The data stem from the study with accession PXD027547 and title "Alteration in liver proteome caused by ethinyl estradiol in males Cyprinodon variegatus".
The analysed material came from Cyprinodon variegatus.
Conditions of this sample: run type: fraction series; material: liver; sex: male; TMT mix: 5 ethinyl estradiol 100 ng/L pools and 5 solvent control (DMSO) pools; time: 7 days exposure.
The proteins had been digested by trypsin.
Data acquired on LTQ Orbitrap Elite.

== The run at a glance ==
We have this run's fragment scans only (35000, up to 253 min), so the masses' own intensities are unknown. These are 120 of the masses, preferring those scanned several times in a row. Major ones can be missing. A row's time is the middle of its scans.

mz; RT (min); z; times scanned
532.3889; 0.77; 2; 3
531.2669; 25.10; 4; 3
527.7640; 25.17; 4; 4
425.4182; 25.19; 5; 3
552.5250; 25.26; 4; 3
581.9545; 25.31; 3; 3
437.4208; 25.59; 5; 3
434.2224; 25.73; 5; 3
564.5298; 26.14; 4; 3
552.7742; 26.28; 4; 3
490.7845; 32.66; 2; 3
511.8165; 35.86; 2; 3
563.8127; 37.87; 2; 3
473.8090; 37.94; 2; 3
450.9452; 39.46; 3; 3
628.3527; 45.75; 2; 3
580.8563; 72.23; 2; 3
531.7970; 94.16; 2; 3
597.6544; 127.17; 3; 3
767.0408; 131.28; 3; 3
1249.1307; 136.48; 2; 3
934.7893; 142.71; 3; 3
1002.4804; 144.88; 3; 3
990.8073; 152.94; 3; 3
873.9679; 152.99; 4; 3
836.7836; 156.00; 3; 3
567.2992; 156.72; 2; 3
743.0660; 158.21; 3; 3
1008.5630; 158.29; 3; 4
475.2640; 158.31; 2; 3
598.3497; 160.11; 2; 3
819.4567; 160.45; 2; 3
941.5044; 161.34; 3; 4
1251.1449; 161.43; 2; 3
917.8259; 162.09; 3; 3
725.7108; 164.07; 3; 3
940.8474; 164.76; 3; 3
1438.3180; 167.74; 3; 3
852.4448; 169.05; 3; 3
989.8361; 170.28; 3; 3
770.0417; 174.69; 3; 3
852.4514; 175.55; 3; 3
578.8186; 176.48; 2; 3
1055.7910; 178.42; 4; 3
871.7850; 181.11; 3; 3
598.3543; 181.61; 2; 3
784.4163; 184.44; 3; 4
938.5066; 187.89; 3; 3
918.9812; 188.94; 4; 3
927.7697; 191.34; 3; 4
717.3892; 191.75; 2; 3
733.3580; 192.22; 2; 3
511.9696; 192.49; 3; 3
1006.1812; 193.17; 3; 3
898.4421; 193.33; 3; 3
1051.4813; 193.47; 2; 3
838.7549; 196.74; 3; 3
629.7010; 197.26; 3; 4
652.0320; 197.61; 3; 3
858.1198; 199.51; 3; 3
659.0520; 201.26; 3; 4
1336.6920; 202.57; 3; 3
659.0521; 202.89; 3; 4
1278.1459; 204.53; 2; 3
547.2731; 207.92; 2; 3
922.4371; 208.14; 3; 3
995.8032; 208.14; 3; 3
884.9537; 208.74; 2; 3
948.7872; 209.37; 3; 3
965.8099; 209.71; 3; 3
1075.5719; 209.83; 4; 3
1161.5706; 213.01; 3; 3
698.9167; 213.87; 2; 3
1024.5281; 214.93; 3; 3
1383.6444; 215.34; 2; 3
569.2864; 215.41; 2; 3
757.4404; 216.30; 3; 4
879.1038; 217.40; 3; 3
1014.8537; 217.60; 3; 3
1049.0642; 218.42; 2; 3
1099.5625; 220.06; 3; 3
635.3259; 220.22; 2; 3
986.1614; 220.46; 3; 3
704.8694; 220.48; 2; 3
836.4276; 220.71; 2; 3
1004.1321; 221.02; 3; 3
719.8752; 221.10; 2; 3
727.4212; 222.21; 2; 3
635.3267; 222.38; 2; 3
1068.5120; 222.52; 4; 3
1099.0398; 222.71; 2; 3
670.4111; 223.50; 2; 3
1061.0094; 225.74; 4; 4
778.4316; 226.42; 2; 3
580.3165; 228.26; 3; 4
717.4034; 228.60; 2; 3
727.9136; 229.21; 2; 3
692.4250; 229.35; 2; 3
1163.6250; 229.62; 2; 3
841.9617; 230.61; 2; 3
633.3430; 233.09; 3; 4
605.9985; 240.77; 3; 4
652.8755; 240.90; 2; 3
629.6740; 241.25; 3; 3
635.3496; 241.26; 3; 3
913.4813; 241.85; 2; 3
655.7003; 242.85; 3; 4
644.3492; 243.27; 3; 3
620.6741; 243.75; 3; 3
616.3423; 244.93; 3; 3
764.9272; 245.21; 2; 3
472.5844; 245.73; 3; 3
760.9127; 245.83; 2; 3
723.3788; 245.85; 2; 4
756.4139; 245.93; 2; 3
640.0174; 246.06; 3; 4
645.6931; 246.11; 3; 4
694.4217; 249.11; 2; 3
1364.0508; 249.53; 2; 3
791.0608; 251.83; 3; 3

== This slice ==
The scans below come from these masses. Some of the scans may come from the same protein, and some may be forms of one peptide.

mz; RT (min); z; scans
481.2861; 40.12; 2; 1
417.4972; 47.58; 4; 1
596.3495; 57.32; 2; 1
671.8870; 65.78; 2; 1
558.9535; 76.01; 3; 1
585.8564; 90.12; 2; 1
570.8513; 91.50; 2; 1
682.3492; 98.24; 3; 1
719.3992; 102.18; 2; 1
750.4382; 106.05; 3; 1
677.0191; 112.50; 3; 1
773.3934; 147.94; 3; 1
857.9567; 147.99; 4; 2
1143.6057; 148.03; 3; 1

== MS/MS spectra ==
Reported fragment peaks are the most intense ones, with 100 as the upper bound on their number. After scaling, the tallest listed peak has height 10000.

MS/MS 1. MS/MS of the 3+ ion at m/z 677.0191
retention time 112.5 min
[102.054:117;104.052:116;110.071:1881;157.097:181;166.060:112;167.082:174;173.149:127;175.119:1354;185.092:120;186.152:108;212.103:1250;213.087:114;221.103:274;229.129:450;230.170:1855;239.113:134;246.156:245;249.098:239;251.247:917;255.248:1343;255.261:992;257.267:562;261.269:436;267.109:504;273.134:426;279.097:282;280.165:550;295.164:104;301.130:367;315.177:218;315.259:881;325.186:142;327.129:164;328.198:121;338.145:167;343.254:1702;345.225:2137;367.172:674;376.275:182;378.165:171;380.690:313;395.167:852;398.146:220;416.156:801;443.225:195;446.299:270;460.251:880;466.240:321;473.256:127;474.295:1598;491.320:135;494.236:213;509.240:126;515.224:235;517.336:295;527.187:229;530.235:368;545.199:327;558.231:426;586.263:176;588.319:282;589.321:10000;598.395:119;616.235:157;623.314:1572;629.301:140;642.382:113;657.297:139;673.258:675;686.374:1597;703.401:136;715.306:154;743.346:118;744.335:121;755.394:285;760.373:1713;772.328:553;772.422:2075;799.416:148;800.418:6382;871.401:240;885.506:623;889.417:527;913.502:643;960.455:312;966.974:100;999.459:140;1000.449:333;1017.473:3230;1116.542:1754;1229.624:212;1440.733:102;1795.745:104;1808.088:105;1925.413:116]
Ion assignments:
b3: 589.32
b5: 800.42
y9: 1017.47
y3: 345.23
a5: 772.42
H immonium: 110.07
whole tag: 230.17
y10: 1116.54
y6: 760.37
b1: 343.25
b2: 474.30
b4: 686.37
y5: 623.31
y1: 175.12
int. PN: 212.10
a1: 315.26
y4: 460.25
int. GAEH: 395.17
int. HYD: 416.16
b6: 913.50
a6: 885.51
y7: 889.42
int. EH: 267.11
y2-17: 229.13
int. HY-28: 273.13
int. HY: 301.13
y9-17: 1000.45
int. EHYD: 545.20
y6^2: 380.69
y8: 960.46
int. YD: 279.10
a2: 446.30
y2: 246.16
y7-18: 871.40
int. EH-18: 249.10
int. HYDV: 515.22
y11: 1229.62
y4-17: 443.23
int. VG: 157.10
int. YDV: 378.17
int. AEH: 338.15
int. DPN: 327.13
int. PNI: 325.19
y9-18: 999.46
int. EH-28: 239.11
y9^2: 509.24
y3-17: 328.20
int. DP-28: 185.09
y6-17: 743.35
E immonium: 102.05
M immonium: 104.05
int. DP: 213.09
y13: 1440.73
What it could be: {"(tmt)-IMDPNIVGAEHYDVAR": 0.99}
Protein: ATP synthase subunit beta (A0A3Q2CPA7)

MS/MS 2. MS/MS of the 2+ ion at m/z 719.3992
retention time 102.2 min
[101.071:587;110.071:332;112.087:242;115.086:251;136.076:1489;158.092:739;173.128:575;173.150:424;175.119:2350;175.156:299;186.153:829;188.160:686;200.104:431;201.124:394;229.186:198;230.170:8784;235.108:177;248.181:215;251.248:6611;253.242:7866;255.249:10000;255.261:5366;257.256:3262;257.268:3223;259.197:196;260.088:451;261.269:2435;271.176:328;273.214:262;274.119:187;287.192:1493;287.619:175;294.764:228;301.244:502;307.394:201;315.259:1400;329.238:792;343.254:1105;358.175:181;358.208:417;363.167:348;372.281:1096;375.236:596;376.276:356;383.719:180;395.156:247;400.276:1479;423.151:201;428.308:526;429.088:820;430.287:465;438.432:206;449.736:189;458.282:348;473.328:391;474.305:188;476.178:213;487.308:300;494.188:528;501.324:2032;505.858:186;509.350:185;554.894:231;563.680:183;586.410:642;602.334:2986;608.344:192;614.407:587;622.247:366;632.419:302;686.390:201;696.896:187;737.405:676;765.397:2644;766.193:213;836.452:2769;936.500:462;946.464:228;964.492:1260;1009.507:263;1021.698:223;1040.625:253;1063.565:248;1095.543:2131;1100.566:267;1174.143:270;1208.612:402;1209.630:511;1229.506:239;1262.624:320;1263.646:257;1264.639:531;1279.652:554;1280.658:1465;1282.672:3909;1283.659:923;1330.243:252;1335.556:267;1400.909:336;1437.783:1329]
Ion assignments:
whole tag: 230.17
b4: 602.33
b5: 765.40
y1: 175.12
y10: 1095.54
Y immonium: 136.08
a1: 315.26
parent: 1437.78
b7: 964.49
b1: 343.25
y1-17: 158.09
a5: 737.41
y3: 375.24
Q immonium: 101.07
b2: 430.29
a7: 936.50
int. SGD: 260.09
y3-17: 358.21
int. YAQ: 363.17
y2-17: 271.18
b3: 487.31
b8: 1063.57
R-17 immonium: 112.09
int. SGDY: 423.15
y4: 474.31
What it could be: {"(tmt)-ISGDYAQVSLR": 0.99}
Protein: Cadherin 2 (A0A3Q2DI73)

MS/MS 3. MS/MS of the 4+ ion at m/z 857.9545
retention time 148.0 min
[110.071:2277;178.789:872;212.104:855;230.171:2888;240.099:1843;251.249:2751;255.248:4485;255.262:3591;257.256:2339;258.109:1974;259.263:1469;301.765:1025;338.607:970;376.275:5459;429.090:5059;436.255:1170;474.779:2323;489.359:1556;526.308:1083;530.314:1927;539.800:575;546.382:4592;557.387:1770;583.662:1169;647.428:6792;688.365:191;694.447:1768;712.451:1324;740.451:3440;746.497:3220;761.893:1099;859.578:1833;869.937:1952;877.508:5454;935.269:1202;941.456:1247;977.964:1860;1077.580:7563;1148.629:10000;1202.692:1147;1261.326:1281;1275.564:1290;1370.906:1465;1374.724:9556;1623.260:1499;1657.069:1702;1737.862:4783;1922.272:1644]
Ion assignments:
b9: 1148.63
b11: 1374.72
b8: 1077.58
y4: 647.43
y1: 376.28
b6: 877.51
b14: 1737.86
y3: 546.38
b5: 740.45
y5: 746.50
whole tag: 230.17
b7^2: 474.78
H immonium: 110.07
int. EQ: 258.11
b3: 530.31
b16-17^2: 977.96
int. EQ-18: 240.10
y6: 859.58
y2: 489.36
a5: 712.45
What it could be: {"(tmt)-QTAPIHAEAPEFTDM(ox)SVEQEILVTGIK(tmt)": 0.99}
Protein: ATP synthase subunit beta (A0A3Q2CPA7)

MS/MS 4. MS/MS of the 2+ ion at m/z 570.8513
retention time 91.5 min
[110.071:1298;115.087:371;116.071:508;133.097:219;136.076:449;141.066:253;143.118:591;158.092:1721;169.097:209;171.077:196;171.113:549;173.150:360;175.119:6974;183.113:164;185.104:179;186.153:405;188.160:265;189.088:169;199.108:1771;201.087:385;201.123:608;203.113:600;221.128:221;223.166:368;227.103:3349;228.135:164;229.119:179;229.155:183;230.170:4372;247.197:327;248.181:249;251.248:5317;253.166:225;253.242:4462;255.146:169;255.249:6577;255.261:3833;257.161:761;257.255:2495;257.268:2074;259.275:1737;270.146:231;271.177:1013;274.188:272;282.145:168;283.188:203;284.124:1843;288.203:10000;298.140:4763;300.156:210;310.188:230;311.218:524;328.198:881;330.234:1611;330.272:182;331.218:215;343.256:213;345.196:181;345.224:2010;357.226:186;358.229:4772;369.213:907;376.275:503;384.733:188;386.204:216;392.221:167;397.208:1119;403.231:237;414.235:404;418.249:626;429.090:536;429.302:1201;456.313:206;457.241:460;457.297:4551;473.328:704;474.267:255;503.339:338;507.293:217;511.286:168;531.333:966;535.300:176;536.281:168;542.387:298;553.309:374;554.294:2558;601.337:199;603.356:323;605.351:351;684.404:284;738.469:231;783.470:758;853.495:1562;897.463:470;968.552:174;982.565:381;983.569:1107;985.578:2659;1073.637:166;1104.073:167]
Ion assignments:
y2: 288.20
y1: 175.12
b1: 358.23
b2: 457.30
whole tag: 230.17
y5-17: 554.29
int. PAD: 284.12
y1-17: 158.09
a1: 330.23
b6: 853.50
a2: 429.30
int. LPAD: 397.21
y2-17: 271.18
y7: 783.47
y4-17: 457.24
y5-18: 553.31
a3: 542.39
y6: 684.40
y4: 474.27
y3: 403.23
b5: 738.47
y3-17: 386.20
int. ADL: 300.16
What it could be: {"(tmt)-QVLPADLR": 0.98}
Protein: Aminopeptidase (A0A3Q2E5U5)

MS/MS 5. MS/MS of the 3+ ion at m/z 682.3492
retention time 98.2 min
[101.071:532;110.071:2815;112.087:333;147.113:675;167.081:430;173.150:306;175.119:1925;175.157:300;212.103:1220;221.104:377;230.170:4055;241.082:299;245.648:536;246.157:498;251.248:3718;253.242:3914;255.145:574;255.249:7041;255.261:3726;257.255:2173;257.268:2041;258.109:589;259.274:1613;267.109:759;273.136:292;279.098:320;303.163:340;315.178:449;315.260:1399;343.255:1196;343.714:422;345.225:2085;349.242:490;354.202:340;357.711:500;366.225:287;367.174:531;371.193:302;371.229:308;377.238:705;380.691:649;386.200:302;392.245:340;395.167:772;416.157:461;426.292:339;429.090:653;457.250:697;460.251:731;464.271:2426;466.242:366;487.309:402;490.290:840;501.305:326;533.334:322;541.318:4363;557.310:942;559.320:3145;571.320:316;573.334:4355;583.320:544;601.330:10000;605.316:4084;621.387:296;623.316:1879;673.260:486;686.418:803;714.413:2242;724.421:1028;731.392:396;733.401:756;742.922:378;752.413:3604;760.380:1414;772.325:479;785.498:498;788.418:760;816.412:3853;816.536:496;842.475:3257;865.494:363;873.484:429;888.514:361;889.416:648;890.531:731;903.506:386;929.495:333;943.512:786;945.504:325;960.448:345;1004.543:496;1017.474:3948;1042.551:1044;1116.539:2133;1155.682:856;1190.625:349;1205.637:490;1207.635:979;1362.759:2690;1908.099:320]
Compared with scan 1, the neutral mass is about 15.99 Da heavier. The peaks in common include that scan's y4, y5, y6, y6^2, y7, y8, y9 and y10. Shifted by that mass: scan 1's b2 to 490.29, b3 to 605.32, b5 to 816.41, b6 to 929.50.
Ion assignments:
b3-64: 541.32
b3: 605.32
whole tag: 230.17
y9: 1017.47
b5: 816.41
b5-64: 752.41
H immonium: 110.07
y10: 1116.54
y3: 345.23
y1: 175.12
y5: 623.32
y6: 760.38
a1: 315.26
b1: 343.26
b2: 490.29
int. GAEH: 395.17
a5: 788.42
y4: 460.25
y6^2: 380.69
y7: 889.42
int. GAE: 258.11
y2: 246.16
int. HYD: 416.16
b6-64: 865.49
y8: 960.45
b2-64: 426.29
R-17 immonium: 112.09
b6: 929.50
What it could be: {"(tmt)-IM(ox)DPNIVGAEHYDVAR": 0.99}
Protein: ATP synthase subunit beta (A0A3Q2CPA7)
Another precursor seems to contribute: (tmt)-GEK(tmt)DIPGLTDSTVPR (3+, m/z 681.72): y5 559.32, b4 888.51, y9 945.50, y10 1042.55, b7 1155.68

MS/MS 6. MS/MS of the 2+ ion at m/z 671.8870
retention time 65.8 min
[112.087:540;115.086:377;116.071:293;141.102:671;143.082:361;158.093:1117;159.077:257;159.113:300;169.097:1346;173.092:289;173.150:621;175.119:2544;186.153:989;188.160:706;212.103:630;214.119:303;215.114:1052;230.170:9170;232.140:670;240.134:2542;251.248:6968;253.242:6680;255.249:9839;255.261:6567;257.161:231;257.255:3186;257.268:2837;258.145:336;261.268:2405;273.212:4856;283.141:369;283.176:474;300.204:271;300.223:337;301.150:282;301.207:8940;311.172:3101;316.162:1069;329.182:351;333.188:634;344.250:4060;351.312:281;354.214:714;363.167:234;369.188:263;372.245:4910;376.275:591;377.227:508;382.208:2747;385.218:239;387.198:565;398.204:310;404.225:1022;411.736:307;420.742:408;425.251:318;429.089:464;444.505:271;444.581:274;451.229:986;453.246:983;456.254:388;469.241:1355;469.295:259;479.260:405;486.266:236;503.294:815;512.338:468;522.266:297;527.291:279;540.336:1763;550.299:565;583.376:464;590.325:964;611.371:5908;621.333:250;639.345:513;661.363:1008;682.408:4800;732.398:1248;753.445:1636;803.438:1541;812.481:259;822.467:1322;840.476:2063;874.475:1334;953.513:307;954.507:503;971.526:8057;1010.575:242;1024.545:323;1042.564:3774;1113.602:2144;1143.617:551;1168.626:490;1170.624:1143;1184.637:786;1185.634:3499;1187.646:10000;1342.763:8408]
Ion assignments:
whole tag: 230.17
b1: 301.21
parent: 1342.76
y11: 971.53
b5: 611.37
b2: 372.25
a1: 273.21
b6: 682.41
a2: 344.25
y12: 1042.56
int. APAA: 311.17
int. PAAAA: 382.21
y1: 175.12
int. APA: 240.13
b8: 840.48
b4: 540.34
b7: 753.45
y9: 803.44
int. PAAAAS: 469.24
y10: 874.48
b8-18: 822.47
y8: 732.40
y1-17: 158.09
y3-17: 316.16
y2-17: 215.11
y4: 404.23
y7: 661.36
y6: 590.33
y5: 503.29
y2: 232.14
y3: 333.19
y4-17: 387.20
R-17 immonium: 112.09
y11-17: 954.51
a4: 512.34
a5: 583.38
int. AASV: 329.18
int. ASV: 258.15
y12-18: 1024.55
y11-18: 953.51
int. AAA: 214.12
int. AAAS: 301.15
a8: 812.48
b3: 469.30
b10: 1010.58
y11^2: 486.27
What it could be: {"(tmt)-AAPAAAASVATGR": 0.99}
Protein: ATP synthase subunit beta (A0A3Q2CPA7)

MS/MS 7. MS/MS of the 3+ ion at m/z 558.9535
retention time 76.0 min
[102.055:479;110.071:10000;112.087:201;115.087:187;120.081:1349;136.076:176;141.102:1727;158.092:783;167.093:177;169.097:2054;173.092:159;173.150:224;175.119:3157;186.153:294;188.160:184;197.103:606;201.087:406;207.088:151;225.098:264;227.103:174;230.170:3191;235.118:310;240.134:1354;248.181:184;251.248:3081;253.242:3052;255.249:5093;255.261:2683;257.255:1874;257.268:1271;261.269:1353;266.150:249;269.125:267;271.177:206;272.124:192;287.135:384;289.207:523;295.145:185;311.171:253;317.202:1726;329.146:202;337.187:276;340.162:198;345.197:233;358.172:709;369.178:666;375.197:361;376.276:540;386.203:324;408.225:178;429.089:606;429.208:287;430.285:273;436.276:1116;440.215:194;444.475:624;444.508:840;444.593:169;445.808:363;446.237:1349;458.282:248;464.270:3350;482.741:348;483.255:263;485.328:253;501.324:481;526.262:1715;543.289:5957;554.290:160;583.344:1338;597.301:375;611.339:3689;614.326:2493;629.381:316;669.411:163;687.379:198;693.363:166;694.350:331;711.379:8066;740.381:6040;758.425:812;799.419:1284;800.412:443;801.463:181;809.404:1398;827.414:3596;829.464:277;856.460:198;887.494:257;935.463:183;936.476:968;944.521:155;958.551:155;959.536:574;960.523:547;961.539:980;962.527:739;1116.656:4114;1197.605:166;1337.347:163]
Ion assignments:
H immonium: 110.07
y7: 711.38
b4: 740.38
y5: 543.29
b3: 611.34
b5: 827.41
b2: 464.27
whole tag: 230.17
y1: 175.12
y6: 614.33
int. PA: 169.10
int. PA-28: 141.10
b1: 317.20
y5-17: 526.26
b5-18: 809.40
int. APA: 240.13
F immonium: 120.08
y4: 446.24
a3: 583.34
a5: 799.42
a2: 436.28
y1-17: 158.09
y3-17: 358.17
int. PAAE: 369.18
int. SH-28: 197.10
a1: 289.21
E immonium: 102.06
int. AE: 201.09
y2-17: 287.14
y6-17: 597.30
y3: 375.20
b6^2: 482.74
y7-17: 694.35
int. HP: 235.12
y4-17: 429.21
int. PAPA: 337.19
int. SH: 225.10
int. APAA: 311.17
int. PAP: 266.15
R-17 immonium: 112.09
int. AAE: 272.12
int. FF: 295.15
y9: 935.46
int. PAPAA: 408.23
y7-18: 693.36
int. AE-28: 173.09
int. SH-18: 207.09
What it could be: {"(tmt)-SFFESHPAPAAER": 0.99}
Protein: Aminopeptidase (A0A3Q2E5U5)

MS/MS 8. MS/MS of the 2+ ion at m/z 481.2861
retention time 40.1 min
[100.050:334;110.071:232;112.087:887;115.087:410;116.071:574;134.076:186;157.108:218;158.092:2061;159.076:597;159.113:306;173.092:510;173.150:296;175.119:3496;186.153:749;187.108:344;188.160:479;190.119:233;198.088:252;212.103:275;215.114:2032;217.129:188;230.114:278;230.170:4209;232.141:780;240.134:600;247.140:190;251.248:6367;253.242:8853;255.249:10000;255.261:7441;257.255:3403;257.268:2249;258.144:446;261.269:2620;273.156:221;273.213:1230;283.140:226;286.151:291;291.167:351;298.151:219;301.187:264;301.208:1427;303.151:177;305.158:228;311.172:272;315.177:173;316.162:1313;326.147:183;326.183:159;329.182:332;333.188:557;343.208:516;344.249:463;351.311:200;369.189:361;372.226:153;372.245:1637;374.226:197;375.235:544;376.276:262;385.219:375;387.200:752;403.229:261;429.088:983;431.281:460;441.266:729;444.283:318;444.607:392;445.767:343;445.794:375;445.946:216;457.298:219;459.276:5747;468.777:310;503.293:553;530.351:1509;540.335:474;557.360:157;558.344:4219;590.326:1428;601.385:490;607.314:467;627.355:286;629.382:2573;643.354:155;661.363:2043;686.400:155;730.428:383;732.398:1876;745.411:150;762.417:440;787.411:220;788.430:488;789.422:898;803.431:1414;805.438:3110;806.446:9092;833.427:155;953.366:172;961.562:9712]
Compared with scan 6, this peptide measures about 381.20 Da lighter. Recurring here: scan 6's b1, b2, y1, y2, y3, y5, y6 and y7. Moved by the same mass: that scan's b8 to 459.28 (b3 here), b10 to 629.38 (b5 here).
Ion assignments:
parent: 961.56
b3: 459.28
b4: 558.34
whole tag: 230.17
y1: 175.12
b5: 629.38
y1-17: 158.09
y7: 661.36
y2-17: 215.11
b2: 372.25
a4: 530.35
y6: 590.33
b1: 301.21
y3-17: 316.16
a1: 273.21
R-17 immonium: 112.09
y2: 232.14
y4-17: 387.20
b3-18: 441.27
int. ASV-18: 240.13
y3: 333.19
y5: 503.29
a5: 601.39
b4-18: 540.34
a2: 344.25
a3: 431.28
int. ASV: 258.14
b6: 730.43
int. ASVA: 329.18
int. ATG: 230.11
int. ATG-18: 212.10
y1-18: 157.11
y3-18: 315.18
y7-18: 643.35
What it could be: {"(tmt)-AASVATGR": 0.99}
Protein: ATP synthase subunit beta (A0A3Q2CPA7)

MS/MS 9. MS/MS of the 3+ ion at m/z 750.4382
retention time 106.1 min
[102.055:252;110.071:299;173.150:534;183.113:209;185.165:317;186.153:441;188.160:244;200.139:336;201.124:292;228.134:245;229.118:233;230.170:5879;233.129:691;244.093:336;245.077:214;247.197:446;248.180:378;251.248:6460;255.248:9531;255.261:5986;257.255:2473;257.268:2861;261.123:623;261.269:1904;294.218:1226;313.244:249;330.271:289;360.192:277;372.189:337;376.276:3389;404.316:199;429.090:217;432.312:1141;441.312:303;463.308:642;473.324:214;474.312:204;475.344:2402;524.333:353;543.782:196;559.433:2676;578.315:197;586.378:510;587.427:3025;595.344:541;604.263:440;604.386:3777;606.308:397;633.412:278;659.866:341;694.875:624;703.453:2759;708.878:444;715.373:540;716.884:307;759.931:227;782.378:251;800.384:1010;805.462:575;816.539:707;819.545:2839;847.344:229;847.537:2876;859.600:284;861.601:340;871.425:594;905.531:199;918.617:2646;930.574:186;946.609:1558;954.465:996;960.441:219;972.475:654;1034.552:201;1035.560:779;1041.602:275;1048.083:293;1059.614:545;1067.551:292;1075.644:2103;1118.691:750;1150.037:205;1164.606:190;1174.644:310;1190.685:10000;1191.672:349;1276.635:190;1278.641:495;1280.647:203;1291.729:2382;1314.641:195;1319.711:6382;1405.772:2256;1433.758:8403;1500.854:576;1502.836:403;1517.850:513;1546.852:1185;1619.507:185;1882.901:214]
Ion assignments:
b6: 1190.69
b8: 1433.76
b7: 1319.71
whole tag: 230.17
y3: 604.39
y1: 376.28
b1: 587.43
b3: 847.54
a3: 819.55
y4: 703.45
a1: 559.43
a4: 918.62
y2: 475.34
a7: 1291.73
a8: 1405.77
b5: 1075.64
b4: 946.61
b1^2: 294.22
b9: 1546.85
y5: 816.54
int. PY-28: 233.13
int. PY: 261.12
y7: 1059.61
y3-18: 586.38
b8-17^2: 708.88
int. PYVED: 604.26
int. NL-28: 200.14
int. EN: 244.09
y8: 1174.64
int. VE-28: 201.12
int. PYV: 360.19
y7-18: 1041.60
E immonium: 102.06
int. NL: 228.13
int. VE: 229.12
int. ED: 245.08
y6: 930.57
What it could be: {"(tmt)-K(tmt)PYVEDENLVEVK(tmt)": 0.99}
Protein: Aminopeptidase (A0A3Q2E5U5)

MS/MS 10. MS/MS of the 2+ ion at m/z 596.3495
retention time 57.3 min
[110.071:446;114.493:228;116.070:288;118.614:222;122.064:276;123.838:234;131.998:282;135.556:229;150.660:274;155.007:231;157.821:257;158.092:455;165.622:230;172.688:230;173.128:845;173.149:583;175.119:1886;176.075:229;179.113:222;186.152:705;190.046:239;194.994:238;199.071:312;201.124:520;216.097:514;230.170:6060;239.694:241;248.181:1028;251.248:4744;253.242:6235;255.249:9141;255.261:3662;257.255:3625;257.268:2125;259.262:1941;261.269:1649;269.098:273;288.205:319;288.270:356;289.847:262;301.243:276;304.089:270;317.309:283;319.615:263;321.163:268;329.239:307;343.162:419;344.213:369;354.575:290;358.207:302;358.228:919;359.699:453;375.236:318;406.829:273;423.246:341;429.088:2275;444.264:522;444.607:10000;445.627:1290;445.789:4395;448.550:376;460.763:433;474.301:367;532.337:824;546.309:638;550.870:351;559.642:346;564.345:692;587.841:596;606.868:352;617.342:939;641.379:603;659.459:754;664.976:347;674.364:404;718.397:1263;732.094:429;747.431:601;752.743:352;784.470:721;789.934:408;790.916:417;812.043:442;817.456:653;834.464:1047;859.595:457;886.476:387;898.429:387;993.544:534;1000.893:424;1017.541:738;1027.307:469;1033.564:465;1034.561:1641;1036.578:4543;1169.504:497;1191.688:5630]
Ion assignments:
whole tag: 230.17
parent: 1191.69
y1: 175.12
b5: 718.40
y8: 834.46
b4: 617.34
b1: 358.23
b6: 817.46
b3: 546.31
y7: 747.43
parent-17^2: 587.84
y1-17: 158.09
b7-18: 886.48
y4: 474.30
y2: 288.21
y3: 375.24
y3-17: 358.21
What it could be: {"(tmt)-QSTATVSIR": 0.90}
Protein: Cadherin 2 (A0A3Q2DI73)

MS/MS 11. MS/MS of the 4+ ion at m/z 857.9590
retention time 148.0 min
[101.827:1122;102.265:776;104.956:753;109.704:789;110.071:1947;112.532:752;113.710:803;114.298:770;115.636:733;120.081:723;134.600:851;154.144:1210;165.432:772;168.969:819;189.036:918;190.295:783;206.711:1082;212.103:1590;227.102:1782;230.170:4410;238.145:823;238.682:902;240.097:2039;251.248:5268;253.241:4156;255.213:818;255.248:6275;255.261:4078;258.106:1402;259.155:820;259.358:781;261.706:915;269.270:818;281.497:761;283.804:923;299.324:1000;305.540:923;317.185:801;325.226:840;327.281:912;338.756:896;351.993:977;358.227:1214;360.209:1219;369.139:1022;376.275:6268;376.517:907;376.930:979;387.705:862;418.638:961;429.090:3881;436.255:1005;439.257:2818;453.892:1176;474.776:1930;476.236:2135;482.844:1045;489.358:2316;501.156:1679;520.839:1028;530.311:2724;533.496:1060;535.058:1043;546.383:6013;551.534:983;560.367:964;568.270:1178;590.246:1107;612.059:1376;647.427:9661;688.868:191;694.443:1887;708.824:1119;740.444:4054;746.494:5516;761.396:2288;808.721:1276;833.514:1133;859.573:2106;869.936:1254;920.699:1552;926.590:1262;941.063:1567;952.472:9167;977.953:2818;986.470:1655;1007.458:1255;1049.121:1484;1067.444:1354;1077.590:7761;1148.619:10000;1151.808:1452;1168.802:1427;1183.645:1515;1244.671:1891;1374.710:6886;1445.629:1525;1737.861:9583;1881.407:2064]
The same precursor as scan 3 and at about the same time. The peaks in common include that scan's b11, b14, y1, y2, y3, y4, y5 and y6.
Ion assignments:
b9: 1148.62
y4: 647.43
b14: 1737.86
b8: 1077.59
b11: 1374.71
y1: 376.28
y3: 546.38
y5: 746.49
whole tag: 230.17
b5: 740.44
b6^2: 439.26
b16-17^2: 977.95
b3: 530.31
y2: 489.36
b12^2: 761.40
y6: 859.57
int. EQ-18: 240.10
H immonium: 110.07
b7^2: 474.78
int. PE: 227.10
b16^2: 986.47
int. EQ: 258.11
b1: 358.23
int. PEFTD: 590.25
F immonium: 120.08
What it could be: {"(tmt)-QTAPIHAEAPEFTDM(ox)SVEQEILVTGIK(tmt)": 0.99}
Protein: ATP synthase subunit beta (A0A3Q2CPA7)

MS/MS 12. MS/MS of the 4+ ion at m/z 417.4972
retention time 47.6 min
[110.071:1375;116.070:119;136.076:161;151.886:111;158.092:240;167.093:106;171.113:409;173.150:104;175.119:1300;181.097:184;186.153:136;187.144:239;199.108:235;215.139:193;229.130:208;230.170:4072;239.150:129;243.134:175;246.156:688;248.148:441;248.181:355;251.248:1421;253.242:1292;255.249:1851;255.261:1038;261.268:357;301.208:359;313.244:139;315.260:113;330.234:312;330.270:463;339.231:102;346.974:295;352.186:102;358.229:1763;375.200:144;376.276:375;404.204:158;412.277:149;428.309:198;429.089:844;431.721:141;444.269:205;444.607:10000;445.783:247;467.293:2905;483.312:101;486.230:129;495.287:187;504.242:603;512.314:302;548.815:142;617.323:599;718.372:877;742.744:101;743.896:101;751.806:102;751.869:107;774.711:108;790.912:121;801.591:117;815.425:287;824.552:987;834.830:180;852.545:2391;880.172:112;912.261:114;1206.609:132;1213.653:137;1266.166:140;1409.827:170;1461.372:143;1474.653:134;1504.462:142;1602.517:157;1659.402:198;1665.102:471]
Ion assignments:
whole tag: 230.17
a3: 467.29
b4: 852.55
b2: 358.23
H immonium: 110.07
y1: 175.12
a4: 824.55
y6: 718.37
y2: 246.16
y4: 504.24
y5: 617.32
b3^2: 248.15
b1: 301.21
a2: 330.23
y7: 815.43
y1-17: 158.09
y2-17: 229.13
b3: 495.29
y3: 375.20
y4-18: 486.23
What it could be: {"(tmt)-AGHK(tmt)PTLEEAR": 0.99}
Protein: Aminopeptidase (A0A3Q2E5U5)

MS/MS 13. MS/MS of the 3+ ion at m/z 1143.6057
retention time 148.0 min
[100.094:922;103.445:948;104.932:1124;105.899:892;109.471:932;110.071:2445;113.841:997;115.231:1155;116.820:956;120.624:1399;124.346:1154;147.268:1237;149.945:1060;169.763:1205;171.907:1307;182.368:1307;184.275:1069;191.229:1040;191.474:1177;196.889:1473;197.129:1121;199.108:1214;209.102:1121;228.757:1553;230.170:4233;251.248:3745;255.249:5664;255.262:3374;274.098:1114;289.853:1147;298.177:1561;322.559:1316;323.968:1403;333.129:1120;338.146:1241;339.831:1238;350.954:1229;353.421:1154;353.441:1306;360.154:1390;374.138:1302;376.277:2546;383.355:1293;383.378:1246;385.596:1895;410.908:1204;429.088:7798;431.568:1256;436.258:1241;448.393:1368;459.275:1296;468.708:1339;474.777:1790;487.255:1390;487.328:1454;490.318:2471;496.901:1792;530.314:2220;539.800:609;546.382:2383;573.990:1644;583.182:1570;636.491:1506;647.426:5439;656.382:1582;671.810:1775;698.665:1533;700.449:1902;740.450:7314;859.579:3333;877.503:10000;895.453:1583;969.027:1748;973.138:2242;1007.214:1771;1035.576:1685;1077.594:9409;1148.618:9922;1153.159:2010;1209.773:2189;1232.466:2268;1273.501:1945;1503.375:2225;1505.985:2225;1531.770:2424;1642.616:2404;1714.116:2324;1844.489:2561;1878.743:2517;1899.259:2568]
The same neutral mass as scan 3, in a different charge state and at about the same time. Recurring here: that scan's b6, b7^2, b8, b9, y1, y3, y4 and y6.
Ion assignments:
b6: 877.50
b9: 1148.62
b8: 1077.59
b5: 740.45
y4: 647.43
whole tag: 230.17
y6: 859.58
y1: 376.28
H immonium: 110.07
y3: 546.38
b3: 530.31
b7^2: 474.78
b2: 459.28
int. HAE: 338.15
What it could be: {"(tmt)-QTAPIHAEAPEFTDM(ox)SVEQEILVTGIK(tmt)": 0.90}
Protein: ATP synthase subunit beta (A0A3Q2CPA7)

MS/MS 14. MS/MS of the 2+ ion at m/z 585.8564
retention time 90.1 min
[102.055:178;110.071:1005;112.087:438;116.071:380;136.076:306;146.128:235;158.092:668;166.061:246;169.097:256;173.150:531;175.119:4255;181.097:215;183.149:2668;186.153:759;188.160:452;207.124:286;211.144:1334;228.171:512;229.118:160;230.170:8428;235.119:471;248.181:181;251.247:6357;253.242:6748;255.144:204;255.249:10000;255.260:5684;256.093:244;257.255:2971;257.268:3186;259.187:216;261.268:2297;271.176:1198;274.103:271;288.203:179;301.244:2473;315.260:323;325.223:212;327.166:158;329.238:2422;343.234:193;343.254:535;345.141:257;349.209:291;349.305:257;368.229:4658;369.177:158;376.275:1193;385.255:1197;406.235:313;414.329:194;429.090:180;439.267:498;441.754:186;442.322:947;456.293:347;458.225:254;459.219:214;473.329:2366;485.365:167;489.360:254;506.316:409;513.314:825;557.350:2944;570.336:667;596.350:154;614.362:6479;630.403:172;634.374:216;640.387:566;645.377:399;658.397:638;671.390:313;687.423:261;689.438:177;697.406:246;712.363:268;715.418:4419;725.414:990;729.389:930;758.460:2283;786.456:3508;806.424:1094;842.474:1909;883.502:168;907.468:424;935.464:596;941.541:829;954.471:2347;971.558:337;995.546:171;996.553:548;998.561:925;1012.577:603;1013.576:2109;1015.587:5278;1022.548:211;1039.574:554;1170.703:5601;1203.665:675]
Ion assignments:
whole tag: 230.17
y6: 614.36
parent: 1170.70
y3-17: 368.23
b5: 715.42
y1: 175.12
b6: 786.46
b3: 557.35
a1: 301.24
b1: 329.24
a6: 758.46
y8: 842.47
y2-17: 271.18
y3: 385.26
b2: 442.32
y7: 729.39
y5: 513.31
y1-17: 158.09
b4: 658.40
b4-18: 640.39
y4-17: 439.27
R-17 immonium: 112.09
y4: 456.29
int. DTG: 274.10
y7-17: 712.36
a5: 687.42
int. DTGA: 345.14
b5-18: 697.41
int. DTG-18: 256.09
a2: 414.33
y2: 288.20
a4: 630.40
b7: 883.50
int. TGAP: 327.17
y6-18: 596.35
What it could be: {"(tmt)-VLDTGAPIR": 0.99}
Protein: ATP synthase subunit beta (A0A3Q2CPA7)

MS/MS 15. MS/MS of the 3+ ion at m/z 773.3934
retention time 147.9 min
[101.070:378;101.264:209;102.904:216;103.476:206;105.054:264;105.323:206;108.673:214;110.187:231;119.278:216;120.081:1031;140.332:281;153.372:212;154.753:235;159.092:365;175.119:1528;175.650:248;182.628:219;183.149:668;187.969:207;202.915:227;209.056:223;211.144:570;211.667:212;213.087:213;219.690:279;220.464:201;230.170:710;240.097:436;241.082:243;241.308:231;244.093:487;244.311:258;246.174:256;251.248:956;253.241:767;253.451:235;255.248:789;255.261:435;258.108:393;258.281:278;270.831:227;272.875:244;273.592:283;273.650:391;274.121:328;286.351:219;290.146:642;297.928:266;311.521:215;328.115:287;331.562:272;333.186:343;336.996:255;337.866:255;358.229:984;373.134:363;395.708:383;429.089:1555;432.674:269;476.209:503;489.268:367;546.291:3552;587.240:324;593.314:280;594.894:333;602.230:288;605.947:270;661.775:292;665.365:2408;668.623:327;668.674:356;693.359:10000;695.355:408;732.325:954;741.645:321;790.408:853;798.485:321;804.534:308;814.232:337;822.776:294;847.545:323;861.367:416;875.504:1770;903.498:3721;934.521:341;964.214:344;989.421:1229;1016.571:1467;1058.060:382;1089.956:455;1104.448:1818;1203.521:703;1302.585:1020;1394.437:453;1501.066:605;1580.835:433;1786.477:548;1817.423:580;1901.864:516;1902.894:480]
Ion assignments:
b4: 693.36
b6: 903.50
b3: 546.29
a4: 665.37
y9: 1104.45
a6: 875.50
y1: 175.12
b7: 1016.57
y8: 989.42
F immonium: 120.08
y11: 1302.59
b1: 358.23
y6: 732.33
b5: 790.41
whole tag: 230.17
y10: 1203.52
int. PI-28: 183.15
y2: 290.15
int. PI: 211.14
y4: 476.21
int. DQ: 244.09
int. QE-18: 240.10
y7: 861.37
int. QE: 258.11
Q immonium: 101.07
b2: 489.27
int. DQE: 373.13
y5-17: 587.24
What it could be: {"(tmt)-QMGFPIIVVDQEQQGEDR": 0.99}
Protein: Aminopeptidase (A0A3Q2E5U5)

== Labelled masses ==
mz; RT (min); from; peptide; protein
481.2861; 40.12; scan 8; (tmt)-AASVATGR; ATP synthase subunit beta (A0A3Q2CPA7)
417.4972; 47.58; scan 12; (tmt)-AGHK(tmt)PTLEEAR; Aminopeptidase (A0A3Q2E5U5)
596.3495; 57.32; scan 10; (tmt)-QSTATVSIR; Cadherin 2 (A0A3Q2DI73)
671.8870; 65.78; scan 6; (tmt)-AAPAAAASVATGR; ATP synthase subunit beta (A0A3Q2CPA7)
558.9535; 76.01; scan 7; (tmt)-SFFESHPAPAAER; Aminopeptidase (A0A3Q2E5U5)
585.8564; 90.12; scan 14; (tmt)-VLDTGAPIR; ATP synthase subunit beta (A0A3Q2CPA7)
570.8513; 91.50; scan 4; (tmt)-QVLPADLR; Aminopeptidase (A0A3Q2E5U5)
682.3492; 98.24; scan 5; (tmt)-IM(ox)DPNIVGAEHYDVAR; ATP synthase subunit beta (A0A3Q2CPA7)
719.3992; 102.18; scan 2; (tmt)-ISGDYAQVSLR; Cadherin 2 (A0A3Q2DI73)
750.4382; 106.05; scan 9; (tmt)-K(tmt)PYVEDENLVEVK(tmt); Aminopeptidase (A0A3Q2E5U5)
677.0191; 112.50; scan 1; (tmt)-IMDPNIVGAEHYDVAR; ATP synthase subunit beta (A0A3Q2CPA7)
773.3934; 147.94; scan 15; (tmt)-QMGFPIIVVDQEQQGEDR; Aminopeptidase (A0A3Q2E5U5)
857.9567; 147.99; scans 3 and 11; (tmt)-QTAPIHAEAPEFTDM(ox)SVEQEILVTGIK(tmt); ATP synthase subunit beta (A0A3Q2CPA7)
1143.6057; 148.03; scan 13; (tmt)-QTAPIHAEAPEFTDM(ox)SVEQEILVTGIK(tmt); ATP synthase subunit beta (A0A3Q2CPA7)

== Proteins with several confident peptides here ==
- Scans 1, 3, 5, 6, 8, 11, 13 and 14: 5 peptides of ATP synthase subunit beta (A0A3Q2CPA7). These scans cover residues 40-52, 115-123, 152-178 and 397-412 of its 518 residues.
- Scans 2 and 10: 2 peptides of Cadherin 2 (A0A3Q2DI73). These scans cover residues 739-747 and 918-928 of its 1167 residues.
- Scans 4, 7, 9, 12 and 15: 5 peptides of Aminopeptidase (A0A3Q2E5U5). These scans cover residues 237-249, 515-532, 731-741, 752-759 and 885-897 of its 932 residues.